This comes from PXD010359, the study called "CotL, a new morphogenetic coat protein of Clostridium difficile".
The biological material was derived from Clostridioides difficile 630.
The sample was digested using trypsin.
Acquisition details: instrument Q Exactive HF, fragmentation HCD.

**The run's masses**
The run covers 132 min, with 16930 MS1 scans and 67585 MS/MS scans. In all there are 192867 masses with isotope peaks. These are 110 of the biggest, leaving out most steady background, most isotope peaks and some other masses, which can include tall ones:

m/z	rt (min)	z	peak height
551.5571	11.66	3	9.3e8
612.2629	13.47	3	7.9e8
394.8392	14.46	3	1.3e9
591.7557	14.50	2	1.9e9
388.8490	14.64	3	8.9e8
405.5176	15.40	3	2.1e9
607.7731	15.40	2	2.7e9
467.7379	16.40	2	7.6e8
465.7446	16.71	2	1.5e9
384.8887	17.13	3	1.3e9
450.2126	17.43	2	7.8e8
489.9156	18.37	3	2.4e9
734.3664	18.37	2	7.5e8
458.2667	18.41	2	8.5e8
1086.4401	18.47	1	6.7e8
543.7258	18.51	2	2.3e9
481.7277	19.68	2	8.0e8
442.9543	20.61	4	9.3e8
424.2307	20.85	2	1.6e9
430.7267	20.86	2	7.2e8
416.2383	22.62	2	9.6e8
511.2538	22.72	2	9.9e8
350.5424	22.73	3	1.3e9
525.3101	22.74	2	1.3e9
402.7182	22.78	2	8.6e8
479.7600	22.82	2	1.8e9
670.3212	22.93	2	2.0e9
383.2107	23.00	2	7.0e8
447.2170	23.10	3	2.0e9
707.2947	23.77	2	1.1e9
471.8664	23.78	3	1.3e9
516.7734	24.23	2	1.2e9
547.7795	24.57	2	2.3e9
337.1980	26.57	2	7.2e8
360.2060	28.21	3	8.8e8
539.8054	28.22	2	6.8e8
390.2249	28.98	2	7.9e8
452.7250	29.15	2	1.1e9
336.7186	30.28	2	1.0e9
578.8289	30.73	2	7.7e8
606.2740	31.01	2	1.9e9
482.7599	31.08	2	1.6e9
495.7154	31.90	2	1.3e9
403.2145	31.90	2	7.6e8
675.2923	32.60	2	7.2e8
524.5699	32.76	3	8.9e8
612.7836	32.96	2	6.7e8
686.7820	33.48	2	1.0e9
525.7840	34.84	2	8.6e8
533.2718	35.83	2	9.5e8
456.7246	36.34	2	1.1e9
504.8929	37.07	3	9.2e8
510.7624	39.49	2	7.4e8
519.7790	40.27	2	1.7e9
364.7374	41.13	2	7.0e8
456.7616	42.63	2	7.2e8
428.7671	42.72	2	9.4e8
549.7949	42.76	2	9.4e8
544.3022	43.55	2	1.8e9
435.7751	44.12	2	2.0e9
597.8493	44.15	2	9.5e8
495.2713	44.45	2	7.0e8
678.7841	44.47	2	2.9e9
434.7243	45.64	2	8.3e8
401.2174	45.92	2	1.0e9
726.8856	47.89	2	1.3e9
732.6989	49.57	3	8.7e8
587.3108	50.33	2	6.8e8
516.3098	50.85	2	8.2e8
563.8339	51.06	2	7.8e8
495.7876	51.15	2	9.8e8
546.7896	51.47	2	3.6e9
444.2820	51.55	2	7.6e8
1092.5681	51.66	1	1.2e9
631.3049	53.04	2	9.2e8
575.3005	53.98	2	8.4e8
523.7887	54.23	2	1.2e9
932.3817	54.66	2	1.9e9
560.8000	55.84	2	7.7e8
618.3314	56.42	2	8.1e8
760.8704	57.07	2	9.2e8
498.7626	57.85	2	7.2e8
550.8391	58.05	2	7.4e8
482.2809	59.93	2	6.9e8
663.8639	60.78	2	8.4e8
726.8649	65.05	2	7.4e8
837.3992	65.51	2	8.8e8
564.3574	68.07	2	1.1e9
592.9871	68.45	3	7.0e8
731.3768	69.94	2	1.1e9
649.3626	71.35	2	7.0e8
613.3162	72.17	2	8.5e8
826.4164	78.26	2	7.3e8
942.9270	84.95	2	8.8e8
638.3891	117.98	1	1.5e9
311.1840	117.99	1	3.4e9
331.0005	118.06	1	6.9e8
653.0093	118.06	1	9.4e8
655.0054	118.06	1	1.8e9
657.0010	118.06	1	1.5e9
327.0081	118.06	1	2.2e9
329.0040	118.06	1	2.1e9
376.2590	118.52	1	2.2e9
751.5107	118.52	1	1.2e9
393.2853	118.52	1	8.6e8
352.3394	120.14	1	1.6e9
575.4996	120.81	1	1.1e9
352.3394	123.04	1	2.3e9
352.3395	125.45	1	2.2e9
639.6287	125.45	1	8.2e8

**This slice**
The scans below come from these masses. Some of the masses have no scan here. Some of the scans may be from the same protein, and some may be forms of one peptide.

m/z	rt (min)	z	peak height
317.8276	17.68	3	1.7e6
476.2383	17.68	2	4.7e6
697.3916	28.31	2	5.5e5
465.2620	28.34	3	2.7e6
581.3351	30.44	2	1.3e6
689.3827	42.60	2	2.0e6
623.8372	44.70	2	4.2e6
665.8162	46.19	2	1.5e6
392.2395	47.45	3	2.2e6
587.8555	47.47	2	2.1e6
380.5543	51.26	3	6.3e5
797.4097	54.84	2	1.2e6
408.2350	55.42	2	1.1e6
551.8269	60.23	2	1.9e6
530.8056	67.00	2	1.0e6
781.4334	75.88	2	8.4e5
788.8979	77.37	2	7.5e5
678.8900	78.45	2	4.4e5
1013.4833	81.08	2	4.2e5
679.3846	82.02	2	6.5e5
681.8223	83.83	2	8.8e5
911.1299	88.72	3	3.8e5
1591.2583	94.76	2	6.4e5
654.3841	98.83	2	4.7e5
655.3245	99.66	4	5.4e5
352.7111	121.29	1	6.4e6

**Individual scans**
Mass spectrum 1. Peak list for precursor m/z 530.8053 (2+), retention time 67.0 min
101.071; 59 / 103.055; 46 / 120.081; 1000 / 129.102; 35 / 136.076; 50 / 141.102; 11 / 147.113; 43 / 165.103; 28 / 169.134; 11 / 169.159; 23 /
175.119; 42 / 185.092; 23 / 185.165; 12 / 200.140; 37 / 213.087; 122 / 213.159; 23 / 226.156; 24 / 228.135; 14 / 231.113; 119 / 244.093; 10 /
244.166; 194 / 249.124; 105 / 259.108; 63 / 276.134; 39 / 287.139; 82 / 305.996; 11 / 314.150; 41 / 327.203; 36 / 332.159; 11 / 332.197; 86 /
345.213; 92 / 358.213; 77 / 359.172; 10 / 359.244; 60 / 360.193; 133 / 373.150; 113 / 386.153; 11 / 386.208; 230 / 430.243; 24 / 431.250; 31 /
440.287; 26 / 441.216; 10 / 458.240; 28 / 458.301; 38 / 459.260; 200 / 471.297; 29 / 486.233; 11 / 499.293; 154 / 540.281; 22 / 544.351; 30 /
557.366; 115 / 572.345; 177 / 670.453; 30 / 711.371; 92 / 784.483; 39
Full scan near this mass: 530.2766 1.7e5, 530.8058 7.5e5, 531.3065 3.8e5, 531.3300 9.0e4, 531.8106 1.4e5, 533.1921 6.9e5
Putative peptide: EFNIVITPK, probability 99%
Protein: ATP-dependent RNA helicase (CD630_21060, Q188H5)
Matched peaks:
101.071; 59 [?] / 103.055; 46 [?] / 120.081; 1000 [immonium F] / 129.102; 35 [y1-H2O] / 136.076; 50 [?] / 141.102; 11 [?] / 147.113; 43 [y1] / 165.103; 28 [?] / 169.134; 11 [?] / 169.159; 23 [?] /
175.119; 42 [?] / 185.092; 23 [?] / 185.165; 12 [internal IV-CO] / 200.140; 37 [internal NI-CO] / 213.087; 122 [?] / 213.159; 23 [internal IV] / 226.156; 24 [y2-H2O] / 228.135; 14 [internal NI] / 231.113; 119 [?] / 244.093; 10 [?] /
244.166; 194 [y2] / 249.124; 105 [a2] / 259.108; 63 [b2-H2O] / 276.134; 39 [?] / 287.139; 82 [?] / 305.996; 11 [?] / 314.150; 41 [?] / 327.203; 36 [y3-H2O] / 332.159; 11 [?] / 332.197; 86 [?] /
345.213; 92 [y3] / 358.213; 77 [?] / 359.172; 10 [?] / 359.244; 60 [?] / 360.193; 133 [?] / 373.150; 113 [b3-H2O] / 386.153; 11 [?] / 386.208; 230 [?] / 430.243; 24 [?] / 431.250; 31 [?] /
440.287; 26 [y4-H2O] / 441.216; 10 [?] / 458.240; 28 [?] / 458.301; 38 [y4] / 459.260; 200 [?] / 471.297; 29 [?] / 486.233; 11 [b4-H2O] / 499.293; 154 [?] / 540.281; 22 [?] / 544.351; 30 [?] /
557.366; 115 [y5] / 572.345; 177 [?] / 670.453; 30 [y6] / 711.371; 92 [?] / 784.483; 39 [?]

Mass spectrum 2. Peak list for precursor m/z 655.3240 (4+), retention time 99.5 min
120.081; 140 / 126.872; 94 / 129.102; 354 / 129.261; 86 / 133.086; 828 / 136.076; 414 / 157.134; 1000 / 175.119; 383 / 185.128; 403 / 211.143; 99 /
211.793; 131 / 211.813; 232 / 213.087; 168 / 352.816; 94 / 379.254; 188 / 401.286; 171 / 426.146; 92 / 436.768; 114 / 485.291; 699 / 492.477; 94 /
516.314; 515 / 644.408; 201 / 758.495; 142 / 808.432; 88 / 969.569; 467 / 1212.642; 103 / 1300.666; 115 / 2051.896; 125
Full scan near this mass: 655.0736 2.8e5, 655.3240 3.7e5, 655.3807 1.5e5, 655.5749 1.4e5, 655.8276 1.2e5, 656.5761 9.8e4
Putative peptide: no confident match

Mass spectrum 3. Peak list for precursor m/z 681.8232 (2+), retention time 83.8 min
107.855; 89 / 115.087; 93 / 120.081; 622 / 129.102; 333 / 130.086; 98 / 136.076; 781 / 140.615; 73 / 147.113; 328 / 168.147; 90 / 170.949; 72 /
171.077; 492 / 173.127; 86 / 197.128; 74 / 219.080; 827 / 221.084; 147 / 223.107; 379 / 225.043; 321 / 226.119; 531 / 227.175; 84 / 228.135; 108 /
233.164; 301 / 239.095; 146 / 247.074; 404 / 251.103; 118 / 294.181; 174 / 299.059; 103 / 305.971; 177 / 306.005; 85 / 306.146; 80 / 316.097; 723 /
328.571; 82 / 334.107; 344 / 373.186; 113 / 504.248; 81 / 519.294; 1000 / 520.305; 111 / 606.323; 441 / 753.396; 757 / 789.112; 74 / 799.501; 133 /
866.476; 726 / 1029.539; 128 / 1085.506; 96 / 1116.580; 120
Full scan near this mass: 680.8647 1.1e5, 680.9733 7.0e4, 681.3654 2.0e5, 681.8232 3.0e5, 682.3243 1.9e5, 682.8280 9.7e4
Putative peptide: DMSYIFSPQFK, probability 99%
Protein: Adenylosuccinate lyase (purB, Q18BJ9)
Matched peaks:
107.855; 89 [?] / 115.087; 93 [?] / 120.081; 622 [immonium F] / 129.102; 333 [y1-H2O] / 130.086; 98 [y1-NH3] / 136.076; 781 [immonium Y] / 140.615; 73 [?] / 147.113; 328 [y1] / 168.147; 90 [?] / 170.949; 72 [?] /
171.077; 492 [?] / 173.127; 86 [?] / 197.128; 74 [?] / 219.080; 827 [a2] / 221.084; 147 [?] / 223.107; 379 [internal SY-CO] / 225.043; 321 [?] / 226.119; 531 [internal PQ] / 227.175; 84 [?] / 228.135; 108 [?] /
233.164; 301 [?] / 239.095; 146 [?] / 247.074; 404 [b2] / 251.103; 118 [internal SY] / 294.181; 174 [y2] / 299.059; 103 [?] / 305.971; 177 [?] / 306.005; 85 [?] / 306.146; 80 [?] / 316.097; 723 [b3-H2O] /
328.571; 82 [?] / 334.107; 344 [b3] / 373.186; 113 [internal PQF] / 504.248; 81 [?] / 519.294; 1000 [y4] / 520.305; 111 [?] / 606.323; 441 [y5] / 753.396; 757 [y6] / 789.112; 74 [?] / 799.501; 133 [?] /
866.476; 726 [y7] / 1029.539; 128 [y8] / 1085.506; 96 [?] / 1116.580; 120 [y9]

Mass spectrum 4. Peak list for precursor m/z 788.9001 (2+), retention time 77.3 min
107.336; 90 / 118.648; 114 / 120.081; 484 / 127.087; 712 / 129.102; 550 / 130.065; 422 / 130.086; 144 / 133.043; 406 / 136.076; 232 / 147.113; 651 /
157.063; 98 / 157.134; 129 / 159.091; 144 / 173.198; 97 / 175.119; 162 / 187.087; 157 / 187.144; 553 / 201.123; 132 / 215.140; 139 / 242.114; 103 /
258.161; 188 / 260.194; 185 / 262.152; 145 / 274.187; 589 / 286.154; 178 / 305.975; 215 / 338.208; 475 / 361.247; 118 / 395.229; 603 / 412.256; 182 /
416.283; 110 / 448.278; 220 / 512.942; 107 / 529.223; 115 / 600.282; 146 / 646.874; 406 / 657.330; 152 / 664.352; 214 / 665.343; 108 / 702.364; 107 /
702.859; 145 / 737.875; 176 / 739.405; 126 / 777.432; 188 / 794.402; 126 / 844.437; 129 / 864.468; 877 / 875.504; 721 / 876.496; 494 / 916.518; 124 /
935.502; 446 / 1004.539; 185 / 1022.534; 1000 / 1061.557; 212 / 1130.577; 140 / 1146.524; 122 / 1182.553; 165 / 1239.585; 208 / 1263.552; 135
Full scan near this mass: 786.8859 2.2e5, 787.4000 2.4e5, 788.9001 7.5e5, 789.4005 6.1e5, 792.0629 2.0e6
Putative peptide: [Gln->pyro-Glu]-QIIGC[Carbamidomethyl]SASLTDSTIK, probability 99%
Protein: ATP-dependent RNA helicase (CD630_21060, Q188H5)
Matched peaks:
107.336; 90 [?] / 118.648; 114 [?] / 120.081; 484 [?] / 127.087; 712 [?] / 129.102; 550 [y1-H2O] / 130.065; 422 [?] / 130.086; 144 [y1-NH3] / 133.043; 406 [immonium C(cam)] / 136.076; 232 [?] / 147.113; 651 [y1] /
157.063; 98 [?] / 157.134; 129 [?] / 159.091; 144 [?] / 173.198; 97 [?] / 175.119; 162 [?] / 187.087; 157 [?] / 187.144; 553 [?] / 201.123; 132 [?] / 215.140; 139 [?] / 242.114; 103 [?] /
258.161; 188 [?] / 260.194; 185 [y2] / 262.152; 145 [?] / 274.187; 589 [?] / 286.154; 178 [?] / 305.975; 215 [?] / 338.208; 475 [b3] / 361.247; 118 [y3] / 395.229; 603 [b4] / 412.256; 182 [?] /
416.283; 110 [?] / 448.278; 220 [y4] / 512.942; 107 [?] / 529.223; 115 [?] / 600.282; 146 [?] / 646.874; 406 [?] / 657.330; 152 [?] / 664.352; 214 [y6] / 665.343; 108 [?] / 702.364; 107 [?] /
702.859; 145 [?] / 737.875; 176 [?] / 739.405; 126 [?] / 777.432; 188 [y7] / 794.402; 126 [?] / 844.437; 129 [?] / 864.468; 877 [y8] / 875.504; 721 [?] / 876.496; 494 [?] / 916.518; 124 [?] /
935.502; 446 [y9] / 1004.539; 185 [?] / 1022.534; 1000 [y10] / 1061.557; 212 [?] / 1130.577; 140 [?] / 1146.524; 122 [?] / 1182.553; 165 [y11] / 1239.585; 208 [y12] / 1263.552; 135 [?]

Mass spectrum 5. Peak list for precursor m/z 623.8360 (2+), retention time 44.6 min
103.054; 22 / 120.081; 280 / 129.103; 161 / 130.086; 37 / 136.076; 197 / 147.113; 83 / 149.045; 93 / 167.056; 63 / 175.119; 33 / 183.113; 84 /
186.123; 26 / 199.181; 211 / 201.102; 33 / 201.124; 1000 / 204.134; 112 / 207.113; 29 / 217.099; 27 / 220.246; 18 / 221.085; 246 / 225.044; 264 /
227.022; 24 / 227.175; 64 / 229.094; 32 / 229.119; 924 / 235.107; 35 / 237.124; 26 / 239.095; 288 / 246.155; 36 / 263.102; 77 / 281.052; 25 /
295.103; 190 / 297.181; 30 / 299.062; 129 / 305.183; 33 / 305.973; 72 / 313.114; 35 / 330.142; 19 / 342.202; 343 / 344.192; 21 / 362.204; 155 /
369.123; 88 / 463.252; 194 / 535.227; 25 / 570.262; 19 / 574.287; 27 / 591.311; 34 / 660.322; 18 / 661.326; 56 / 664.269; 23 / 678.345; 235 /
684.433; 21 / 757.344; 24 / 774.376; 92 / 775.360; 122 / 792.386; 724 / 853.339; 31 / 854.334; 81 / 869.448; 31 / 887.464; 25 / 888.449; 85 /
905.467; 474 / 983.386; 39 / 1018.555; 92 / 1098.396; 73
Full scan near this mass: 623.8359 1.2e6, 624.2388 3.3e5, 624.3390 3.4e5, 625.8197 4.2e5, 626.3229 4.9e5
Putative peptide: DLLINSQTGTGK, probability 99%
Protein: ATP-dependent RNA helicase (CD630_21060, Q188H5)
Matched peaks:
103.054; 22 [?] / 120.081; 280 [?] / 129.103; 161 [y1-H2O] / 130.086; 37 [y1-NH3] / 136.076; 197 [?] / 147.113; 83 [y1] / 149.045; 93 [?] / 167.056; 63 [?] / 175.119; 33 [?] / 183.113; 84 [?] /
186.123; 26 [y2-H2O] / 199.181; 211 [internal LL-CO] / 201.102; 33 [?] / 201.124; 1000 [a2] / 204.134; 112 [y2] / 207.113; 29 [?] / 217.099; 27 [?] / 220.246; 18 [?] / 221.085; 246 [?] / 225.044; 264 [?] /
227.022; 24 [?] / 227.175; 64 [internal LL] / 229.094; 32 [?] / 229.119; 924 [b2] / 235.107; 35 [?] / 237.124; 26 [?] / 239.095; 288 [?] / 246.155; 36 [?] / 263.102; 77 [?] / 281.052; 25 [?] /
295.103; 190 [?] / 297.181; 30 [?] / 299.062; 129 [?] / 305.183; 33 [y3] / 305.973; 72 [?] / 313.114; 35 [?] / 330.142; 19 [internal NSQ] / 342.202; 343 [b3] / 344.192; 21 [y4-H2O] / 362.204; 155 [y4] /
369.123; 88 [?] / 463.252; 194 [y5] / 535.227; 25 [?] / 570.262; 19 [?] / 574.287; 27 [y6-NH3] / 591.311; 34 [y6] / 660.322; 18 [?] / 661.326; 56 [?] / 664.269; 23 [?] / 678.345; 235 [y7] /
684.433; 21 [?] / 757.344; 24 [?] / 774.376; 92 [y8-H2O] / 775.360; 122 [y8-NH3] / 792.386; 724 [y8] / 853.339; 31 [?] / 854.334; 81 [?] / 869.448; 31 [?] / 887.464; 25 [y9-H2O] / 888.449; 85 [y9-NH3] /
905.467; 474 [y9] / 983.386; 39 [?] / 1018.555; 92 [y10] / 1098.396; 73 [?]

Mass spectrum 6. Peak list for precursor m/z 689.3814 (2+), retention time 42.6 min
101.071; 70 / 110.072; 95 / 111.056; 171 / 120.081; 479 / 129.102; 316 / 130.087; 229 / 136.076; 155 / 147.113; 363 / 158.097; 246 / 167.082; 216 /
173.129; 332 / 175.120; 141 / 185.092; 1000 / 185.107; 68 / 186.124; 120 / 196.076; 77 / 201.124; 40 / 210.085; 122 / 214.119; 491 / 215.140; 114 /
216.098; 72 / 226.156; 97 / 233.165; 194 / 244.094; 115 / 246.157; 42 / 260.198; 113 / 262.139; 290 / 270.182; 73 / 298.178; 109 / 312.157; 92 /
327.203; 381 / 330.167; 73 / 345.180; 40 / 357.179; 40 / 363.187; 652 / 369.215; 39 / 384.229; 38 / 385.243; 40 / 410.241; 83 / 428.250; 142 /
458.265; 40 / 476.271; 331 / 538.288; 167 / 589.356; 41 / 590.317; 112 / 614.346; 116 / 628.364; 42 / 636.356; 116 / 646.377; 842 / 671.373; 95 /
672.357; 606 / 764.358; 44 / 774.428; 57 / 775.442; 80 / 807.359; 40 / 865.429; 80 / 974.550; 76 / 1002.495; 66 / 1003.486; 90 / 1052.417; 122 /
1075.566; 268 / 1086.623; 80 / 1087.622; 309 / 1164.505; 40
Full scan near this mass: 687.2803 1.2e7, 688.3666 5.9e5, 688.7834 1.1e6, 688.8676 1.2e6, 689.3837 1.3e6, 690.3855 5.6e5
Putative peptide: none found

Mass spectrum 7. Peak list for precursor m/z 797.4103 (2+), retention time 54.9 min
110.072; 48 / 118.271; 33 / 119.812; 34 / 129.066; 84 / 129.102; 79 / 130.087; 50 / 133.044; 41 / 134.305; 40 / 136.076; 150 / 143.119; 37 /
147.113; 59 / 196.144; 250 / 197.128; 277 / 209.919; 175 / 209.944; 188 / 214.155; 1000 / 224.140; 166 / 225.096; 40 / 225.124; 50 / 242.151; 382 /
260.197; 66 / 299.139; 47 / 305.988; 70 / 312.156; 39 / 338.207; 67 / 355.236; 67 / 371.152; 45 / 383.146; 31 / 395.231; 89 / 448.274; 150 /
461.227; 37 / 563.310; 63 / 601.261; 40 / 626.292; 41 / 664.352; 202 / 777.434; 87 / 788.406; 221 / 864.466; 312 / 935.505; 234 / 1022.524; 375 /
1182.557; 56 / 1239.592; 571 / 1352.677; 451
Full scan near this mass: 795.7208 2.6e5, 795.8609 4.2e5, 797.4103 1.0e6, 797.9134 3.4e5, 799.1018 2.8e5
Against scan 4, the neutral mass is about 17.02 Da heavier. Recurring here: scan 4's y4, y6, y7, y8, y9, y10, y11 and y12. Moved by the same mass: that scan's b3 to 355.24.
Putative peptide: QIIGC[Carbamidomethyl]SASLTDSTIK, probability 99%
Protein: ATP-dependent RNA helicase (CD630_21060, Q188H5)
Matched peaks:
110.072; 48 [?] / 118.271; 33 [?] / 119.812; 34 [?] / 129.066; 84 [?] / 129.102; 79 [y1-H2O] / 130.087; 50 [y1-NH3] / 133.044; 41 [immonium C(cam)] / 134.305; 40 [?] / 136.076; 150 [?] / 143.119; 37 [?] /
147.113; 59 [y1] / 196.144; 250 [?] / 197.128; 277 [?] / 209.919; 175 [?] / 209.944; 188 [?] / 214.155; 1000 [a2] / 224.140; 166 [b2-H2O] / 225.096; 40 [?] / 225.124; 50 [b2-NH3] / 242.151; 382 [b2] /
260.197; 66 [y2] / 299.139; 47 [?] / 305.988; 70 [?] / 312.156; 39 [?] / 338.207; 67 [b3-NH3] / 355.236; 67 [b3] / 371.152; 45 [?] / 383.146; 31 [?] / 395.231; 89 [b4-NH3] / 448.274; 150 [y4] /
461.227; 37 [?] / 563.310; 63 [y5] / 601.261; 40 [?] / 626.292; 41 [?] / 664.352; 202 [y6] / 777.434; 87 [y7] / 788.406; 221 [prec-H2O++] / 864.466; 312 [y8] / 935.505; 234 [y9] / 1022.524; 375 [y10] /
1182.557; 56 [y11] / 1239.592; 571 [y12] / 1352.677; 451 [y13]

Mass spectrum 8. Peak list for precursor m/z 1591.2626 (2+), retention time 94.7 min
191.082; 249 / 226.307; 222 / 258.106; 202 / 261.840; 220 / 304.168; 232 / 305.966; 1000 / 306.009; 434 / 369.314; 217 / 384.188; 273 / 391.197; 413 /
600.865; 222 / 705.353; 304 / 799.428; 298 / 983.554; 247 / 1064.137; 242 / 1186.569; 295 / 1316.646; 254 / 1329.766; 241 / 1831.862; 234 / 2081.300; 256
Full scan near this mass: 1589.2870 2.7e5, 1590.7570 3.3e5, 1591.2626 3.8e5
Putative peptide: unknown

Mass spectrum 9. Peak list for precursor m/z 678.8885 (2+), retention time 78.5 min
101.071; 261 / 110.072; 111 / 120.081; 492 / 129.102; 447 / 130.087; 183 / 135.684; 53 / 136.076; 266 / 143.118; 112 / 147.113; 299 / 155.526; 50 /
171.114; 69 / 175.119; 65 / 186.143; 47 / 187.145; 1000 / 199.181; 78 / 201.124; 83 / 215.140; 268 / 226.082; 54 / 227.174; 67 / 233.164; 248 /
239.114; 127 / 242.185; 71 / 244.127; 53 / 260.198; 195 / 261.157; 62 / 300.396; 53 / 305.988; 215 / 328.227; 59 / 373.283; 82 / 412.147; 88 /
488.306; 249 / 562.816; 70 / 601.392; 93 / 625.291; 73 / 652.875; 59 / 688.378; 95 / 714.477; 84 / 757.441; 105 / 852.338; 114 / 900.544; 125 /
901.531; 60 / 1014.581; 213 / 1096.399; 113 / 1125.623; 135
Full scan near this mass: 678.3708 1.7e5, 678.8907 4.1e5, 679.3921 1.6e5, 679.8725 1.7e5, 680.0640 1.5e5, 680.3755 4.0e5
Putative peptide: TLQNGELIDIIK, probability 99%
Protein: ATP-dependent RNA helicase (CD630_21060, Q188H5)
Matched peaks:
101.071; 261 [immonium Q] / 110.072; 111 [?] / 120.081; 492 [?] / 129.102; 447 [y1-H2O] / 130.087; 183 [y1-NH3] / 135.684; 53 [?] / 136.076; 266 [?] / 143.118; 112 [?] / 147.113; 299 [y1] / 155.526; 50 [?] /
171.114; 69 [?] / 175.119; 65 [?] / 186.143; 47 [?] / 187.145; 1000 [a2] / 199.181; 78 [internal LI-CO] / 201.124; 83 [?] / 215.140; 268 [b2] / 226.082; 54 [?] / 227.174; 67 [internal LI] / 233.164; 248 [?] /
239.114; 127 [?] / 242.185; 71 [y2-H2O] / 244.127; 53 [?] / 260.198; 195 [y2] / 261.157; 62 [?] / 300.396; 53 [?] / 305.988; 215 [?] / 328.227; 59 [?] / 373.283; 82 [y3] / 412.147; 88 [?] /
488.306; 249 [y4] / 562.816; 70 [y10-H2O++] / 601.392; 93 [y5] / 625.291; 73 [b6-H2O] / 652.875; 59 [?] / 688.378; 95 [?] / 714.477; 84 [y6] / 757.441; 105 [?] / 852.338; 114 [?] / 900.544; 125 [y8] /
901.531; 60 [?] / 1014.581; 213 [y9] / 1096.399; 113 [?] / 1125.623; 135 [y10-NH3]

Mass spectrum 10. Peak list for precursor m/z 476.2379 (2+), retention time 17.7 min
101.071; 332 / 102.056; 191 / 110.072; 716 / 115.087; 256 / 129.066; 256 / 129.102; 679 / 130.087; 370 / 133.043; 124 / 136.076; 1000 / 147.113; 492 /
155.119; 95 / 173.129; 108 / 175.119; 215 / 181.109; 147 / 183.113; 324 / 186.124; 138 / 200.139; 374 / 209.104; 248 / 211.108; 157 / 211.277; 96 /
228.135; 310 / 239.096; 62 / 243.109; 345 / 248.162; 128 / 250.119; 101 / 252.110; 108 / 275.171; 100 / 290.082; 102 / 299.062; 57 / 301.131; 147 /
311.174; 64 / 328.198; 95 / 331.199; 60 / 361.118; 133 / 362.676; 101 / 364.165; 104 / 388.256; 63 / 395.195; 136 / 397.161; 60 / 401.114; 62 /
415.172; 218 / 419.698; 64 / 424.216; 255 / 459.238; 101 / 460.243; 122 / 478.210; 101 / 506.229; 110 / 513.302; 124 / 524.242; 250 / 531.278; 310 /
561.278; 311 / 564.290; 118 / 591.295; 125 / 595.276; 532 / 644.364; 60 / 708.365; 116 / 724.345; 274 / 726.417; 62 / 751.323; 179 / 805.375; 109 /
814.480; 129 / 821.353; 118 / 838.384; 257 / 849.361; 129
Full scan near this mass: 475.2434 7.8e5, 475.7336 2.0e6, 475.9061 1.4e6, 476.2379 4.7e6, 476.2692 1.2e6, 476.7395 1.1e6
Putative peptide: LNYHNYK, probability 98%
Protein: ATP-dependent RNA helicase (CD630_21060, Q188H5)
Matched peaks:
101.071; 332 [?] / 102.056; 191 [?] / 110.072; 716 [immonium H] / 115.087; 256 [?] / 129.066; 256 [?] / 129.102; 679 [y1-H2O] / 130.087; 370 [y1-NH3] / 133.043; 124 [?] / 136.076; 1000 [immonium Y] / 147.113; 492 [y1] /
155.119; 95 [?] / 173.129; 108 [?] / 175.119; 215 [?] / 181.109; 147 [?] / 183.113; 324 [?] / 186.124; 138 [?] / 200.139; 374 [a2] / 209.104; 248 [?] / 211.108; 157 [b2-NH3] / 211.277; 96 [?] /
228.135; 310 [b2] / 239.096; 62 [?] / 243.109; 345 [?] / 248.162; 128 [?] / 250.119; 101 [?] / 252.110; 108 [?] / 275.171; 100 [?] / 290.082; 102 [?] / 299.062; 57 [?] / 301.131; 147 [?] /
311.174; 64 [?] / 328.198; 95 [?] / 331.199; 60 [?] / 361.118; 133 [?] / 362.676; 101 [y5++] / 364.165; 104 [?] / 388.256; 63 [?] / 395.195; 136 [?] / 397.161; 60 [?] / 401.114; 62 [?] /
415.172; 218 [internal NYH] / 419.698; 64 [y6++] / 424.216; 255 [y3] / 459.238; 101 [?] / 460.243; 122 [?] / 478.210; 101 [?] / 506.229; 110 [?] / 513.302; 124 [?] / 524.242; 250 [?] / 531.278; 310 [?] /
561.278; 311 [y4] / 564.290; 118 [?] / 591.295; 125 [?] / 595.276; 532 [?] / 644.364; 60 [?] / 708.365; 116 [?] / 724.345; 274 [y5] / 726.417; 62 [?] / 751.323; 179 [?] / 805.375; 109 [b6] /
814.480; 129 [?] / 821.353; 118 [y6-NH3] / 838.384; 257 [y6] / 849.361; 129 [?]

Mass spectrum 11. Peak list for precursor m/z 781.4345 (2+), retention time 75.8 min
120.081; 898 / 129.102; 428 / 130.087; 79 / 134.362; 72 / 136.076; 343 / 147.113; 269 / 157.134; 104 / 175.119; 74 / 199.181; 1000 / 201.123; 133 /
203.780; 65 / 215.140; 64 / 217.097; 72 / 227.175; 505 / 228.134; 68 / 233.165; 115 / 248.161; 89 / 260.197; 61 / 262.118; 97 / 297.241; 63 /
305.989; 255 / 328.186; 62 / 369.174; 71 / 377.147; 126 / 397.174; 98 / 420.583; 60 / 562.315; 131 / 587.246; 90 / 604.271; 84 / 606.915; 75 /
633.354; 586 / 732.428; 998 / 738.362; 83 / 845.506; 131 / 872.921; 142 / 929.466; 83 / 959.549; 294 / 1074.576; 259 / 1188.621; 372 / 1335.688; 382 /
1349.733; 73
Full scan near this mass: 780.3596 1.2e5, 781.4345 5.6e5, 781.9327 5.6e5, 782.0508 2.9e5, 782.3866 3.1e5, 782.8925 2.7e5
Putative peptide: LIFNDNIVANSTIK, probability 99%
Protein: Alpha-mannosidase (mngB, Q184S2)
Matched peaks:
120.081; 898 [immonium F] / 129.102; 428 [y1-H2O] / 130.087; 79 [y1-NH3] / 134.362; 72 [?] / 136.076; 343 [?] / 147.113; 269 [y1] / 157.134; 104 [?] / 175.119; 74 [?] / 199.181; 1000 [a2] / 201.123; 133 [?] /
203.780; 65 [?] / 215.140; 64 [internal TI] / 217.097; 72 [?] / 227.175; 505 [b2] / 228.134; 68 [internal NI] / 233.165; 115 [?] / 248.161; 89 [?] / 260.197; 61 [y2] / 262.118; 97 [internal FN] / 297.241; 63 [?] /
305.989; 255 [?] / 328.186; 62 [?] / 369.174; 71 [?] / 377.147; 126 [internal FND] / 397.174; 98 [?] / 420.583; 60 [?] / 562.315; 131 [y5] / 587.246; 90 [?] / 604.271; 84 [?] / 606.915; 75 [?] /
633.354; 586 [y6] / 732.428; 998 [y7] / 738.362; 83 [?] / 845.506; 131 [y8] / 872.921; 142 [?] / 929.466; 83 [?] / 959.549; 294 [y9] / 1074.576; 259 [y10] / 1188.621; 372 [y11] / 1335.688; 382 [y12] /
1349.733; 73 [?]

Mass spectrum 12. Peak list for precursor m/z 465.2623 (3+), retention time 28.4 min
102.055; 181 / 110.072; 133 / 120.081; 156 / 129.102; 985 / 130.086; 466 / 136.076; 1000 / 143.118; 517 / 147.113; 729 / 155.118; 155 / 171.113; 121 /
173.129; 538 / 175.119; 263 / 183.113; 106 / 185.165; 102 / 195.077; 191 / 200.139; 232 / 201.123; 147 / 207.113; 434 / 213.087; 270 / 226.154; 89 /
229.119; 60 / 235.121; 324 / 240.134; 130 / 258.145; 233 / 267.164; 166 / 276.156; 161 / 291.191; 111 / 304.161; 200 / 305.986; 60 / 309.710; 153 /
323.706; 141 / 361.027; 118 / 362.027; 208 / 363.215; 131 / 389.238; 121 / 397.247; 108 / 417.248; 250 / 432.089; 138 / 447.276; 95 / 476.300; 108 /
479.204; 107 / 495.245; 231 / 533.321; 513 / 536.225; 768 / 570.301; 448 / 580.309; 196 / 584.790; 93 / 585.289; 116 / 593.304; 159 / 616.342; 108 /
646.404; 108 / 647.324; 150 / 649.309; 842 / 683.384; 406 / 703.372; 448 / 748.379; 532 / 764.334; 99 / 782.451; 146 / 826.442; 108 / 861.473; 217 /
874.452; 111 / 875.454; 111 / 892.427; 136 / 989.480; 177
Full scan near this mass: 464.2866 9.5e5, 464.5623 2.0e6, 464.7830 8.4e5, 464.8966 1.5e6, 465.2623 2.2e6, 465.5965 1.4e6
Putative peptide: AVKPHIVIGSC[Carbamidomethyl]GR, probability 99%
Protein: ATP-dependent RNA helicase (CD630_21060, Q188H5)
Matched peaks:
102.055; 181 [?] / 110.072; 133 [immonium H] / 120.081; 156 [?] / 129.102; 985 [?] / 130.086; 466 [?] / 136.076; 1000 [?] / 143.118; 517 [a2] / 147.113; 729 [?] / 155.118; 155 [?] / 171.113; 121 [b2] /
173.129; 538 [?] / 175.119; 263 [y1] / 183.113; 106 [?] / 185.165; 102 [?] / 195.077; 191 [?] / 200.139; 232 [?] / 201.123; 147 [?] / 207.113; 434 [?] / 213.087; 270 [?] / 226.154; 89 [?] /
229.119; 60 [?] / 235.121; 324 [?] / 240.134; 130 [internal IGS-H2O] / 258.145; 233 [internal IGS] / 267.164; 166 [b5++] / 276.156; 161 [?] / 291.191; 111 [?] / 304.161; 200 [?] / 305.986; 60 [?] / 309.710; 153 [?] /
323.706; 141 [b6++] / 361.027; 118 [?] / 362.027; 208 [?] / 363.215; 131 [internal KPH] / 389.238; 121 [?] / 397.247; 108 [?] / 417.248; 250 [?] / 432.089; 138 [?] / 447.276; 95 [?] / 476.300; 108 [internal KPHI] /
479.204; 107 [y4] / 495.245; 231 [?] / 533.321; 513 [b5] / 536.225; 768 [y5] / 570.301; 448 [?] / 580.309; 196 [?] / 584.790; 93 [?] / 585.289; 116 [?] / 593.304; 159 [?] / 616.342; 108 [?] /
646.404; 108 [b6] / 647.324; 150 [?] / 649.309; 842 [y6] / 683.384; 406 [?] / 703.372; 448 [?] / 748.379; 532 [y7] / 764.334; 99 [?] / 782.451; 146 [?] / 826.442; 108 [?] / 861.473; 217 [?] /
874.452; 111 [?] / 875.454; 111 [?] / 892.427; 136 [?] / 989.480; 177 [?]

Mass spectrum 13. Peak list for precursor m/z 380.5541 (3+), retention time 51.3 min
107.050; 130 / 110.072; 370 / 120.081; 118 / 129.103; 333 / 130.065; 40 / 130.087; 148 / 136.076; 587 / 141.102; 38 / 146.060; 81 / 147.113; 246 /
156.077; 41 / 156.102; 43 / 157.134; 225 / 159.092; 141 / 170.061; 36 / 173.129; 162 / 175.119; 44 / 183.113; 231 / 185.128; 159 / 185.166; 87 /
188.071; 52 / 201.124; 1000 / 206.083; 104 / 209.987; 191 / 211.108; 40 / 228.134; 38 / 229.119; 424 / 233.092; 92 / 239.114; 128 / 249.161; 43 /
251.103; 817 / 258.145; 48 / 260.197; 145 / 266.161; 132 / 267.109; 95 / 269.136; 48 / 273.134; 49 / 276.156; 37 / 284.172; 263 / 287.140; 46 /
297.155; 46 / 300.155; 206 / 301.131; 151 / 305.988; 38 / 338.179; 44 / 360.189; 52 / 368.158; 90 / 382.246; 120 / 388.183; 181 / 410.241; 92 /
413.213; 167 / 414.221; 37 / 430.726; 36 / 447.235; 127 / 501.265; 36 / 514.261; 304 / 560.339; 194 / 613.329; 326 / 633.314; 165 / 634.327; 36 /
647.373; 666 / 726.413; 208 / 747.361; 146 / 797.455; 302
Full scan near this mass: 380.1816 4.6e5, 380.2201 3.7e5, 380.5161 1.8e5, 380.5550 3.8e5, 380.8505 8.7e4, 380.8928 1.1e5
Putative peptide: IDLAIVTHEK with an M+1 precursor, probability 99%
Protein: Alpha-mannosidase (mngB, Q184S2)
Matched peaks:
107.050; 130 [?] / 110.072; 370 [immonium H] / 120.081; 118 [?] / 129.103; 333 [y1-H2O] / 130.065; 40 [?] / 130.087; 148 [y1-NH3] / 136.076; 587 [?] / 141.102; 38 [?] / 146.060; 81 [?] / 147.113; 246 [y1] /
156.077; 41 [?] / 156.102; 43 [?] / 157.134; 225 [?] / 159.092; 141 [?] / 170.061; 36 [?] / 173.129; 162 [?] / 175.119; 44 [?] / 183.113; 231 [?] / 185.128; 159 [?] / 185.166; 87 [?] /
188.071; 52 [?] / 201.124; 1000 [a2] / 206.083; 104 [?] / 209.987; 191 [?] / 211.108; 40 [b2-H2O] / 228.134; 38 [?] / 229.119; 424 [b2] / 233.092; 92 [?] / 239.114; 128 [?] / 249.161; 43 [?] /
251.103; 817 [?] / 258.145; 48 [y2-H2O] / 260.197; 145 [?] / 266.161; 132 [?] / 267.109; 95 [?] / 269.136; 48 [?] / 273.134; 49 [?] / 276.156; 37 [y2] / 284.172; 263 [?] / 287.140; 46 [?] /
297.155; 46 [?] / 300.155; 206 [internal DLA] / 301.131; 151 [?] / 305.988; 38 [?] / 338.179; 44 [internal VTH] / 360.189; 52 [?] / 368.158; 90 [internal THE] / 382.246; 120 [?] / 388.183; 181 [?] / 410.241; 92 [?] /
413.213; 167 [y3] / 414.221; 37 [?] / 430.726; 36 [?] / 447.235; 127 [?] / 501.265; 36 [?] / 514.261; 304 [y4] / 560.339; 194 [?] / 613.329; 326 [y5] / 633.314; 165 [?] / 634.327; 36 [?] /
647.373; 666 [?] / 726.413; 208 [y6] / 747.361; 146 [?] / 797.455; 302 [y7]

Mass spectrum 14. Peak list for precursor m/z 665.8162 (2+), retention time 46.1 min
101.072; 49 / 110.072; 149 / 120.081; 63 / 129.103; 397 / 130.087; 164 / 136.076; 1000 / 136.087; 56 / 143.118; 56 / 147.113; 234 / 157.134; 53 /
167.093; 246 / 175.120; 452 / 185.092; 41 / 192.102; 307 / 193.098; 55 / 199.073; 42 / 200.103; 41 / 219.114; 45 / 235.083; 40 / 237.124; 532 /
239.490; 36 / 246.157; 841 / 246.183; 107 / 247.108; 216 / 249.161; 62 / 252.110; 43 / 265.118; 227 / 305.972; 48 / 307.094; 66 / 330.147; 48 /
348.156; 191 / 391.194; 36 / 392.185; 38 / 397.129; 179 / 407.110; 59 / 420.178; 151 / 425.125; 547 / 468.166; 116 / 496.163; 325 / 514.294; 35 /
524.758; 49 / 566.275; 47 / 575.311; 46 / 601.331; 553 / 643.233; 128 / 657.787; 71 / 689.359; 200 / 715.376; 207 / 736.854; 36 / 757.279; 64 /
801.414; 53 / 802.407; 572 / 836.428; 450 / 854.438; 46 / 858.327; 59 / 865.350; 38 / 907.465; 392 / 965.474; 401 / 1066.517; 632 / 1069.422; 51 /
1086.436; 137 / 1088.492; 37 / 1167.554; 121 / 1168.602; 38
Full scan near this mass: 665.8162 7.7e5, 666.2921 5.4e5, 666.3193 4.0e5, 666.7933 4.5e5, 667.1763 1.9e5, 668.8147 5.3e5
Putative peptide: YTTYSNPLTDR, probability 99%
Protein: Adenylosuccinate lyase (purB, Q18BJ9)
Matched peaks:
101.072; 49 [?] / 110.072; 149 [?] / 120.081; 63 [?] / 129.103; 397 [?] / 130.087; 164 [?] / 136.076; 1000 [immonium Y] / 136.087; 56 [?] / 143.118; 56 [?] / 147.113; 234 [?] / 157.134; 53 [?] /
167.093; 246 [?] / 175.120; 452 [y1] / 185.092; 41 [?] / 192.102; 307 [?] / 193.098; 55 [?] / 199.073; 42 [?] / 200.103; 41 [?] / 219.114; 45 [?] / 235.083; 40 [?] / 237.124; 532 [a2] /
239.490; 36 [?] / 246.157; 841 [?] / 246.183; 107 [?] / 247.108; 216 [b2-H2O] / 249.161; 62 [?] / 252.110; 43 [?] / 265.118; 227 [b2] / 305.972; 48 [?] / 307.094; 66 [?] / 330.147; 48 [?] /
348.156; 191 [b3-H2O] / 391.194; 36 [y3] / 392.185; 38 [?] / 397.129; 179 [?] / 407.110; 59 [?] / 420.178; 151 [?] / 425.125; 547 [?] / 468.166; 116 [?] / 496.163; 325 [?] / 514.294; 35 [?] /
524.758; 49 [y9-H2O++] / 566.275; 47 [?] / 575.311; 46 [?] / 601.331; 553 [y5] / 643.233; 128 [?] / 657.787; 71 [?] / 689.359; 200 [?] / 715.376; 207 [y6] / 736.854; 36 [?] / 757.279; 64 [?] /
801.414; 53 [?] / 802.407; 572 [y7] / 836.428; 450 [?] / 854.438; 46 [?] / 858.327; 59 [?] / 865.350; 38 [?] / 907.465; 392 [?] / 965.474; 401 [y8] / 1066.517; 632 [y9] / 1069.422; 51 [?] /
1086.436; 137 [?] / 1088.492; 37 [?] / 1167.554; 121 [y10] / 1168.602; 38 [?]

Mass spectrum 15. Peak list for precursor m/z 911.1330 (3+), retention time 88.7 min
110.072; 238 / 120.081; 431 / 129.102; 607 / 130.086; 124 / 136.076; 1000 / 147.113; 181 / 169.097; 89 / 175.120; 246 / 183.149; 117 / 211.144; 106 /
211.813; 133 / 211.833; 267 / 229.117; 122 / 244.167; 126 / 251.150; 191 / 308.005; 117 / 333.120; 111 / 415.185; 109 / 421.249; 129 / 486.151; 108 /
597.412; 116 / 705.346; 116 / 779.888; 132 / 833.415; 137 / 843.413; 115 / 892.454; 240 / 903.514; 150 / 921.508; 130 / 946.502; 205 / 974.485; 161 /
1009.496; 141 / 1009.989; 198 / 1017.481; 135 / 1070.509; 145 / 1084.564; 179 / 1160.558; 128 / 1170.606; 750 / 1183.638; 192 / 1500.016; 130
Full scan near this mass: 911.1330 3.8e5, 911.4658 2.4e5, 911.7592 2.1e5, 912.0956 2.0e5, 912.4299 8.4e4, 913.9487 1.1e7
Putative peptide: GIIHLGATSAYVGDNTDVIQMNEALK with an M+1 precursor, probability 90%
Protein: Adenylosuccinate lyase (purB, Q18BJ9)
Matched peaks:
110.072; 238 [immonium H] / 120.081; 431 [?] / 129.102; 607 [y1-H2O] / 130.086; 124 [y1-NH3] / 136.076; 1000 [immonium Y] / 147.113; 181 [y1] / 169.097; 89 [?] / 175.120; 246 [?] / 183.149; 117 [?] / 211.144; 106 [?] /
211.813; 133 [?] / 211.833; 267 [?] / 229.117; 122 [?] / 244.167; 126 [?] / 251.150; 191 [?] / 308.005; 117 [?] / 333.120; 111 [?] / 415.185; 109 [?] / 421.249; 129 [b4] / 486.151; 108 [?] /
597.412; 116 [?] / 705.346; 116 [y6] / 779.888; 132 [?] / 833.415; 137 [y7] / 843.413; 115 [b17++] / 892.454; 240 [?] / 903.514; 150 [b10-H2O] / 921.508; 130 [b10] / 946.502; 205 [y8] / 974.485; 161 [?] /
1009.496; 141 [?] / 1009.989; 198 [?] / 1017.481; 135 [?] / 1070.509; 145 [y20++] / 1084.564; 179 [b11] / 1160.558; 128 [?] / 1170.606; 750 [?] / 1183.638; 192 [b12] / 1500.016; 130 [?]

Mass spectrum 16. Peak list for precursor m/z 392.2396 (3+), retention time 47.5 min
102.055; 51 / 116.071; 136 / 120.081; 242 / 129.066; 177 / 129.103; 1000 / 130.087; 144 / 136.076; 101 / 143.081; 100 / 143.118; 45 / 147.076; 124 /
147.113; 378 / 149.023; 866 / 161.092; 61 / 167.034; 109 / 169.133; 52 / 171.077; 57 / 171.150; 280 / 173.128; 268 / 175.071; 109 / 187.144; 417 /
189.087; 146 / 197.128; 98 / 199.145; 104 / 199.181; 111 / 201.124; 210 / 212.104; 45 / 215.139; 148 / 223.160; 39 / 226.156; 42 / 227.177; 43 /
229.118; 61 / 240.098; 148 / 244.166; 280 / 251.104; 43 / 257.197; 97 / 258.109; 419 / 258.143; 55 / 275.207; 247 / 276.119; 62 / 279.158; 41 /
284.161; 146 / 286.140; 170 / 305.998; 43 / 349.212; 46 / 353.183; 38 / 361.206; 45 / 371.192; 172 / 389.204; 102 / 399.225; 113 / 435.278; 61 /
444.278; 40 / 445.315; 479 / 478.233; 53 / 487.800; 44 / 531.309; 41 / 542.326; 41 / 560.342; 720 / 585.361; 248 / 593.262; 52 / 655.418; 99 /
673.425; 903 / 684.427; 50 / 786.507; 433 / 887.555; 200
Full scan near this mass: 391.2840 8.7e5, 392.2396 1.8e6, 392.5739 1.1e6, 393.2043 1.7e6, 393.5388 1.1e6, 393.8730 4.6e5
Putative peptide: ISSTLIDGLKK, probability 99%
Protein: ATP-dependent RNA helicase (CD630_21060, Q188H5)
Matched peaks:
102.055; 51 [?] / 116.071; 136 [?] / 120.081; 242 [?] / 129.066; 177 [?] / 129.103; 1000 [y1-H2O] / 130.087; 144 [y1-NH3] / 136.076; 101 [?] / 143.081; 100 [?] / 143.118; 45 [?] / 147.076; 124 [internal SS-CO] /
147.113; 378 [y1] / 149.023; 866 [?] / 161.092; 61 [internal ST-CO] / 167.034; 109 [?] / 169.133; 52 [?] / 171.077; 57 [internal ST-H2O] / 171.150; 280 [?] / 173.128; 268 [a2] / 175.071; 109 [internal SS] / 187.144; 417 [internal TL-CO] /
189.087; 146 [internal ST] / 197.128; 98 [internal TL-H2O] / 199.145; 104 [?] / 199.181; 111 [internal LI-CO] / 201.124; 210 [b2] / 212.104; 45 [?] / 215.139; 148 [internal TL] / 223.160; 39 [y4++] / 226.156; 42 [?] / 227.177; 43 [internal LI] /
229.118; 61 [internal ID] / 240.098; 148 [?] / 244.166; 280 [?] / 251.104; 43 [?] / 257.197; 97 [y2-H2O] / 258.109; 419 [internal SST-H2O] / 258.143; 55 [?] / 275.207; 247 [y2] / 276.119; 62 [internal SST] / 279.158; 41 [?] /
284.161; 146 [?] / 286.140; 170 [internal IDG] / 305.998; 43 [?] / 349.212; 46 [?] / 353.183; 38 [?] / 361.206; 45 [a4] / 371.192; 172 [b4-H2O] / 389.204; 102 [b4] / 399.225; 113 [internal LIDG] / 435.278; 61 [y8-H2O++] /
444.278; 40 [y8++] / 445.315; 479 [y4] / 478.233; 53 [?] / 487.800; 44 [y9++] / 531.309; 41 [y10++] / 542.326; 41 [y5-H2O] / 560.342; 720 [y5] / 585.361; 248 [?] / 593.262; 52 [?] / 655.418; 99 [y6-H2O] /
673.425; 903 [y6] / 684.427; 50 [?] / 786.507; 433 [y7] / 887.555; 200 [y8]

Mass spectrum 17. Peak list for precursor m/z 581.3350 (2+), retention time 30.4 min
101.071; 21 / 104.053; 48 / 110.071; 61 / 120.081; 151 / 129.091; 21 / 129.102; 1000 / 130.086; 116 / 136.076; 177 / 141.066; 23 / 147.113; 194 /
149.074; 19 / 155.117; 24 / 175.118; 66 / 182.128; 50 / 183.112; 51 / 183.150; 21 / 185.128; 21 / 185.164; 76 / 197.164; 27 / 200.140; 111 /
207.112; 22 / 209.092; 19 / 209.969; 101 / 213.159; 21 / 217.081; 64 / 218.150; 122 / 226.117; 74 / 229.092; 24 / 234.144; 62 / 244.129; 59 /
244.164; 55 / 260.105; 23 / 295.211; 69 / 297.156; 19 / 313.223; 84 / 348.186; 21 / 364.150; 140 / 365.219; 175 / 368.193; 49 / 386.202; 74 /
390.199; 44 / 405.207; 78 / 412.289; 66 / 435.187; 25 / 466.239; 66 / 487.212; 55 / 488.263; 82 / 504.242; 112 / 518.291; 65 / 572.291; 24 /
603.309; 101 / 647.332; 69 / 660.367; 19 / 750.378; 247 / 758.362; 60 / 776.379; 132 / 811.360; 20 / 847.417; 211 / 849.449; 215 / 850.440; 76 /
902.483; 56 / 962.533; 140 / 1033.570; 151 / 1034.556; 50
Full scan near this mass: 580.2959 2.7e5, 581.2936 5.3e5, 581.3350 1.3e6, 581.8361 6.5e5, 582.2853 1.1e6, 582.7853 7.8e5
Putative peptide: KAIVFVNNEK, probability 99%
Protein: ATP-dependent RNA helicase (CD630_21060, Q188H5)
Matched peaks:
101.071; 21 [?] / 104.053; 48 [?] / 110.071; 61 [?] / 120.081; 151 [immonium F] / 129.091; 21 [?] / 129.102; 1000 [y1-H2O] / 130.086; 116 [y1-NH3] / 136.076; 177 [?] / 141.066; 23 [?] / 147.113; 194 [y1] /
149.074; 19 [?] / 155.117; 24 [?] / 175.118; 66 [?] / 182.128; 50 [b2-H2O] / 183.112; 51 [b2-NH3] / 183.150; 21 [?] / 185.128; 21 [?] / 185.164; 76 [?] / 197.164; 27 [?] / 200.140; 111 [b2] /
207.112; 22 [?] / 209.092; 19 [?] / 209.969; 101 [?] / 213.159; 21 [?] / 217.081; 64 [?] / 218.150; 122 [?] / 226.117; 74 [?] / 229.092; 24 [?] / 234.144; 62 [?] / 244.129; 59 [?] /
244.164; 55 [?] / 260.105; 23 [?] / 295.211; 69 [b3-H2O] / 297.156; 19 [?] / 313.223; 84 [b3] / 348.186; 21 [?] / 364.150; 140 [?] / 365.219; 175 [?] / 368.193; 49 [?] / 386.202; 74 [?] /
390.199; 44 [y3] / 405.207; 78 [?] / 412.289; 66 [b4] / 435.187; 25 [?] / 466.239; 66 [?] / 487.212; 55 [y4-NH3] / 488.263; 82 [?] / 504.242; 112 [y4] / 518.291; 65 [?] / 572.291; 24 [?] /
603.309; 101 [y5] / 647.332; 69 [?] / 660.367; 19 [?] / 750.378; 247 [y6] / 758.362; 60 [?] / 776.379; 132 [?] / 811.360; 20 [?] / 847.417; 211 [?] / 849.449; 215 [y7] / 850.440; 76 [?] /
902.483; 56 [?] / 962.533; 140 [y8] / 1033.570; 151 [y9] / 1034.556; 50 [?]

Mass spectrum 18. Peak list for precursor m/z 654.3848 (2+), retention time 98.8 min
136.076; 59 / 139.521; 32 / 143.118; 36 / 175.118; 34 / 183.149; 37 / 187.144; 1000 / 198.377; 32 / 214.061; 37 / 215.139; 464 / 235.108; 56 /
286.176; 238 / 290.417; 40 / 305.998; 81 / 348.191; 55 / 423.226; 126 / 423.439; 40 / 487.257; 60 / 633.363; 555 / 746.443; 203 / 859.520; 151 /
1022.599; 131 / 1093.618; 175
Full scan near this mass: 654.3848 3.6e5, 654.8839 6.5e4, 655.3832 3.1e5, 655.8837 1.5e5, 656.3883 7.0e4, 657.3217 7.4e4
Putative peptide: TLAYLLPIFEK, probability 99%
Protein: ATP-dependent RNA helicase (CD630_21060, Q188H5)
Matched peaks:
136.076; 59 [immonium Y] / 139.521; 32 [?] / 143.118; 36 [?] / 175.118; 34 [?] / 183.149; 37 [?] / 187.144; 1000 [a2] / 198.377; 32 [?] / 214.061; 37 [?] / 215.139; 464 [b2] / 235.108; 56 [internal AY] /
286.176; 238 [b3] / 290.417; 40 [?] / 305.998; 81 [?] / 348.191; 55 [internal LAY] / 423.226; 126 [y3] / 423.439; 40 [?] / 487.257; 60 [internal PIFE] / 633.363; 555 [y5] / 746.443; 203 [y6] / 859.520; 151 [y7] /
1022.599; 131 [y8] / 1093.618; 175 [y9]

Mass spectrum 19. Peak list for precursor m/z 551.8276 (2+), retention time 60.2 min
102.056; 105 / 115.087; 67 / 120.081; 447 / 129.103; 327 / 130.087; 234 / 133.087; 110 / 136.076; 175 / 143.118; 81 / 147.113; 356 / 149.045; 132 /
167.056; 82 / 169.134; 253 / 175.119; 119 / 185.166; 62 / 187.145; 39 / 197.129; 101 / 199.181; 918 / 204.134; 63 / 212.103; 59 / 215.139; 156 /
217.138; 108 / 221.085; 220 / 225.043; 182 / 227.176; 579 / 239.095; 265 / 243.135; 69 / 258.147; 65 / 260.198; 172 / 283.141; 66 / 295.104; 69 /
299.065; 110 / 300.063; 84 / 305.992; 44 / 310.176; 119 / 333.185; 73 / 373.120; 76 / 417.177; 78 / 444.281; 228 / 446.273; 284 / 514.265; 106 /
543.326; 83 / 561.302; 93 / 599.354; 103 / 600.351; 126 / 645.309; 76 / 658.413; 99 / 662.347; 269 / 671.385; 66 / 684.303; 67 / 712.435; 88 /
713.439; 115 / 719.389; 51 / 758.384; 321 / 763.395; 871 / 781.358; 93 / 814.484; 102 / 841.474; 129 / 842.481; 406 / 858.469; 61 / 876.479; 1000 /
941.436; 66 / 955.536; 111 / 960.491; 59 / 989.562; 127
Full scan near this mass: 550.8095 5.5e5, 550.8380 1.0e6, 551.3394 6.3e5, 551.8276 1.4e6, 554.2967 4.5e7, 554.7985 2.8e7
Putative peptide: ILITTDLSAR, probability 99%
Protein: ATP-dependent RNA helicase (CD630_21060, Q188H5)
Matched peaks:
102.056; 105 [?] / 115.087; 67 [?] / 120.081; 447 [?] / 129.103; 327 [?] / 130.087; 234 [?] / 133.087; 110 [?] / 136.076; 175 [?] / 143.118; 81 [?] / 147.113; 356 [?] / 149.045; 132 [?] /
167.056; 82 [?] / 169.134; 253 [?] / 175.119; 119 [y1] / 185.166; 62 [?] / 187.145; 39 [?] / 197.129; 101 [?] / 199.181; 918 [a2] / 204.134; 63 [?] / 212.103; 59 [?] / 215.139; 156 [?] /
217.138; 108 [?] / 221.085; 220 [?] / 225.043; 182 [?] / 227.176; 579 [b2] / 239.095; 265 [?] / 243.135; 69 [?] / 258.147; 65 [?] / 260.198; 172 [?] / 283.141; 66 [?] / 295.104; 69 [?] /
299.065; 110 [?] / 300.063; 84 [?] / 305.992; 44 [?] / 310.176; 119 [?] / 333.185; 73 [y3] / 373.120; 76 [?] / 417.177; 78 [?] / 444.281; 228 [?] / 446.273; 284 [y4] / 514.265; 106 [?] /
543.326; 83 [?] / 561.302; 93 [y5] / 599.354; 103 [?] / 600.351; 126 [?] / 645.309; 76 [?] / 658.413; 99 [?] / 662.347; 269 [y6] / 671.385; 66 [?] / 684.303; 67 [?] / 712.435; 88 [?] /
713.439; 115 [?] / 719.389; 51 [?] / 758.384; 321 [?] / 763.395; 871 [y7] / 781.358; 93 [?] / 814.484; 102 [?] / 841.474; 129 [?] / 842.481; 406 [?] / 858.469; 61 [y8-H2O] / 876.479; 1000 [y8] /
941.436; 66 [?] / 955.536; 111 [?] / 960.491; 59 [?] / 989.562; 127 [y9]

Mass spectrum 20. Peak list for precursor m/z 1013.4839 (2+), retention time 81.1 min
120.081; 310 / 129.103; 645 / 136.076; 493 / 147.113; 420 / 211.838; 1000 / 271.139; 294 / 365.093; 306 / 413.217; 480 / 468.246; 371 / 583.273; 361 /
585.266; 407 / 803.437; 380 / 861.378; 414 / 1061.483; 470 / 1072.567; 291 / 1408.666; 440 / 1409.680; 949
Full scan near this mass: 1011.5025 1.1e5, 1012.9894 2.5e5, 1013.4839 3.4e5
Putative peptide: GTTGTQASFLSLFEGDHEK with an M+1 precursor, probability 90%
Protein: Adenylosuccinate lyase (purB, Q18BJ9)
Matched peaks:
120.081; 310 [immonium F] / 129.103; 645 [y1-H2O] / 136.076; 493 [?] / 147.113; 420 [y1] / 211.838; 1000 [?] / 271.139; 294 [?] / 365.093; 306 [?] / 413.217; 480 [y3] / 468.246; 371 [?] / 583.273; 361 [?] /
585.266; 407 [y5] / 803.437; 380 [?] / 861.378; 414 [y7] / 1061.483; 470 [y9] / 1072.567; 291 [?] / 1408.666; 440 [y12] / 1409.680; 949 [y12 isotope]

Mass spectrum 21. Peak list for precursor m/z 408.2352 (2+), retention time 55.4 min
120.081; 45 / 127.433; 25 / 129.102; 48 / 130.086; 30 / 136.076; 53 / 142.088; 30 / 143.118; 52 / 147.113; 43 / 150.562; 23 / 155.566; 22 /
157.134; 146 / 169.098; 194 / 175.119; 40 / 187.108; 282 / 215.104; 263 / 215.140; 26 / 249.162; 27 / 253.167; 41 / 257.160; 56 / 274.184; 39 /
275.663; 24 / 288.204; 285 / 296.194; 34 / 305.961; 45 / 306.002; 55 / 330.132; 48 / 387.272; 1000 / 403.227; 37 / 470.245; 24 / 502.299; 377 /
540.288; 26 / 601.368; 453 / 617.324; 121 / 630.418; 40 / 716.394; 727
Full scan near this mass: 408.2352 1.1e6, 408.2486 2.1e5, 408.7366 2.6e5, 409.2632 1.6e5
Putative peptide: VDVDLRV, probability 99%
Protein: Adenylosuccinate lyase (purB, Q18BJ9)
Matched peaks:
120.081; 45 [?] / 127.433; 25 [?] / 129.102; 48 [?] / 130.086; 30 [?] / 136.076; 53 [?] / 142.088; 30 [?] / 143.118; 52 [?] / 147.113; 43 [?] / 150.562; 23 [?] / 155.566; 22 [?] /
157.134; 146 [?] / 169.098; 194 [?] / 175.119; 40 [?] / 187.108; 282 [a2] / 215.104; 263 [b2] / 215.140; 26 [?] / 249.162; 27 [?] / 253.167; 41 [?] / 257.160; 56 [y2-NH3] / 274.184; 39 [?] /
275.663; 24 [?] / 288.204; 285 [?] / 296.194; 34 [?] / 305.961; 45 [?] / 306.002; 55 [?] / 330.132; 48 [internal DVD] / 387.272; 1000 [y3] / 403.227; 37 [?] / 470.245; 24 [?] / 502.299; 377 [y4] /
540.288; 26 [?] / 601.368; 453 [y5] / 617.324; 121 [?] / 630.418; 40 [?] / 716.394; 727 [y6]

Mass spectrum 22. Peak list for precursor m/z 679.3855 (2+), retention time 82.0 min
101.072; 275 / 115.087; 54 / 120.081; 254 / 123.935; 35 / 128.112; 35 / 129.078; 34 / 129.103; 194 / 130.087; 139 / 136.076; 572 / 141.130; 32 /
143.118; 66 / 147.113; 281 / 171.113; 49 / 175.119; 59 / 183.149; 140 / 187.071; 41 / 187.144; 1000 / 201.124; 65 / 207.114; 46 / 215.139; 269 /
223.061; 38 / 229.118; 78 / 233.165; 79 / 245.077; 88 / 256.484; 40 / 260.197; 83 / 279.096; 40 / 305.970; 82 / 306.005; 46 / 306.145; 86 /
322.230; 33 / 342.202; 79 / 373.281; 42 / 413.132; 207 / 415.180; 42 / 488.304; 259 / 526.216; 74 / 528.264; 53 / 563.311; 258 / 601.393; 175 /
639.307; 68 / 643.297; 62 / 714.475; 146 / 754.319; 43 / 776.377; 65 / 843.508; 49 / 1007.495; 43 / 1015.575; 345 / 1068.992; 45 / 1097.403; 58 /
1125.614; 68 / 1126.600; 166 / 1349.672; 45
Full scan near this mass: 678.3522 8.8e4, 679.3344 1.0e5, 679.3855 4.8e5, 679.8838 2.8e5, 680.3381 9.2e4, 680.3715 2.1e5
Relative to scan 9, the neutral mass is about 0.99 Da heavier. Shared peaks include that scan's b2, y1, y2, y3, y4, y5 and y6. Shifted by that mass: that scan's y9 to 1015.58.
Putative peptide: TLQN[Deamidated]GELIDIIK, probability 90%
Protein: ATP-dependent RNA helicase (CD630_21060, Q188H5)
Matched peaks:
101.072; 275 [immonium Q] / 115.087; 54 [?] / 120.081; 254 [?] / 123.935; 35 [?] / 128.112; 35 [?] / 129.078; 34 [?] / 129.103; 194 [y1-H2O] / 130.087; 139 [y1-NH3] / 136.076; 572 [?] / 141.130; 32 [?] /
143.118; 66 [?] / 147.113; 281 [y1] / 171.113; 49 [?] / 175.119; 59 [?] / 183.149; 140 [?] / 187.071; 41 [internal GE] / 187.144; 1000 [a2] / 201.124; 65 [internal ID-CO] / 207.114; 46 [?] / 215.139; 269 [b2] /
223.061; 38 [?] / 229.118; 78 [internal ID] / 233.165; 79 [?] / 245.077; 88 [?] / 256.484; 40 [?] / 260.197; 83 [y2] / 279.096; 40 [?] / 305.970; 82 [?] / 306.005; 46 [?] / 306.145; 86 [?] /
322.230; 33 [?] / 342.202; 79 [internal LID] / 373.281; 42 [y3] / 413.132; 207 [?] / 415.180; 42 [internal N[Deamidated]GEL] / 488.304; 259 [y4] / 526.216; 74 [?] / 528.264; 53 [?] / 563.311; 258 [y10-H2O++] / 601.393; 175 [y5] /
639.307; 68 [?] / 643.297; 62 [?] / 714.475; 146 [y6] / 754.319; 43 [?] / 776.377; 65 [?] / 843.508; 49 [?] / 1007.495; 43 [?] / 1015.575; 345 [y9] / 1068.992; 45 [?] / 1097.403; 58 [?] /
1125.614; 68 [y10-H2O] / 1126.600; 166 [y10-NH3] / 1349.672; 45 [?]

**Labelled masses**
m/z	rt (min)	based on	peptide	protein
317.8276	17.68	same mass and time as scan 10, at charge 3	LNYHNYK	ATP-dependent RNA helicase (Q188H5)
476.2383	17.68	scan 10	LNYHNYK	ATP-dependent RNA helicase (Q188H5)
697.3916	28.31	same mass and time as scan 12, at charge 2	AVKPHIVIGSC[Carbamidomethyl]GR	ATP-dependent RNA helicase (Q188H5)
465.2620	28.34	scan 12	AVKPHIVIGSC[Carbamidomethyl]GR	ATP-dependent RNA helicase (Q188H5)
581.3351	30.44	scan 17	KAIVFVNNEK	ATP-dependent RNA helicase (Q188H5)
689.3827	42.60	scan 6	no label	-
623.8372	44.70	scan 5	DLLINSQTGTGK	ATP-dependent RNA helicase (Q188H5)
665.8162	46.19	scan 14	YTTYSNPLTDR	purB
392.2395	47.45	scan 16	ISSTLIDGLKK	ATP-dependent RNA helicase (Q188H5)
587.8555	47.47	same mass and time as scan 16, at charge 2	ISSTLIDGLKK	ATP-dependent RNA helicase (Q188H5)
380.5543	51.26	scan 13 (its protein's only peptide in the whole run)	IDLAIVTHEK with an M+1 precursor	mngB (rests on one peptide)
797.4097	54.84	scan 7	QIIGC[Carbamidomethyl]SASLTDSTIK	ATP-dependent RNA helicase (Q188H5)
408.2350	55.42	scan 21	VDVDLRV	purB
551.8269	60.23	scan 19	ILITTDLSAR	ATP-dependent RNA helicase (Q188H5)
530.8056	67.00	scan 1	EFNIVITPK	ATP-dependent RNA helicase (Q188H5)
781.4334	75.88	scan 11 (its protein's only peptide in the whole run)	LIFNDNIVANSTIK	mngB (rests on one peptide)
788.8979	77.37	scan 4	[Gln->pyro-Glu]-QIIGC[Carbamidomethyl]SASLTDSTIK	ATP-dependent RNA helicase (Q188H5)
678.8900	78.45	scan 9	TLQNGELIDIIK	ATP-dependent RNA helicase (Q188H5)
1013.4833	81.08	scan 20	GTTGTQASFLSLFEGDHEK with an M+1 precursor	purB
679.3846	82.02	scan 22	TLQN[Deamidated]GELIDIIK	ATP-dependent RNA helicase (Q188H5)
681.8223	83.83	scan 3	DMSYIFSPQFK	purB
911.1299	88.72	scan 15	GIIHLGATSAYVGDNTDVIQMNEALK with an M+1 precursor	purB
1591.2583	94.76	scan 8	no label	-
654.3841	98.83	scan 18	TLAYLLPIFEK	ATP-dependent RNA helicase (Q188H5)
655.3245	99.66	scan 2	no label	-
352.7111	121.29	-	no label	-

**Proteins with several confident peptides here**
- Scans 1, 4, 5, 7, 9, 10, 12, 16, 17, 18, 19 and 22: 10 peptides of ATP-dependent RNA helicase (CD630_21060, Q188H5). These scans cover residues 9-19, 41-63, 121-133, 180-194, 245-254, 263-269, 296-305 and 361-381 of its 381 residues.
- Scans 3, 14, 15, 20 and 21: 5 peptides of Adenylosuccinate lyase (purB, Q18BJ9). These scans cover residues 6-16, 21-31, 100-125, 196-214 and 475-481 of its 481 residues.
- Scans 11 and 13: 2 peptides of Alpha-mannosidase (mngB, Q184S2). These scans cover residues 538-551 and 736-745 of its 871 residues.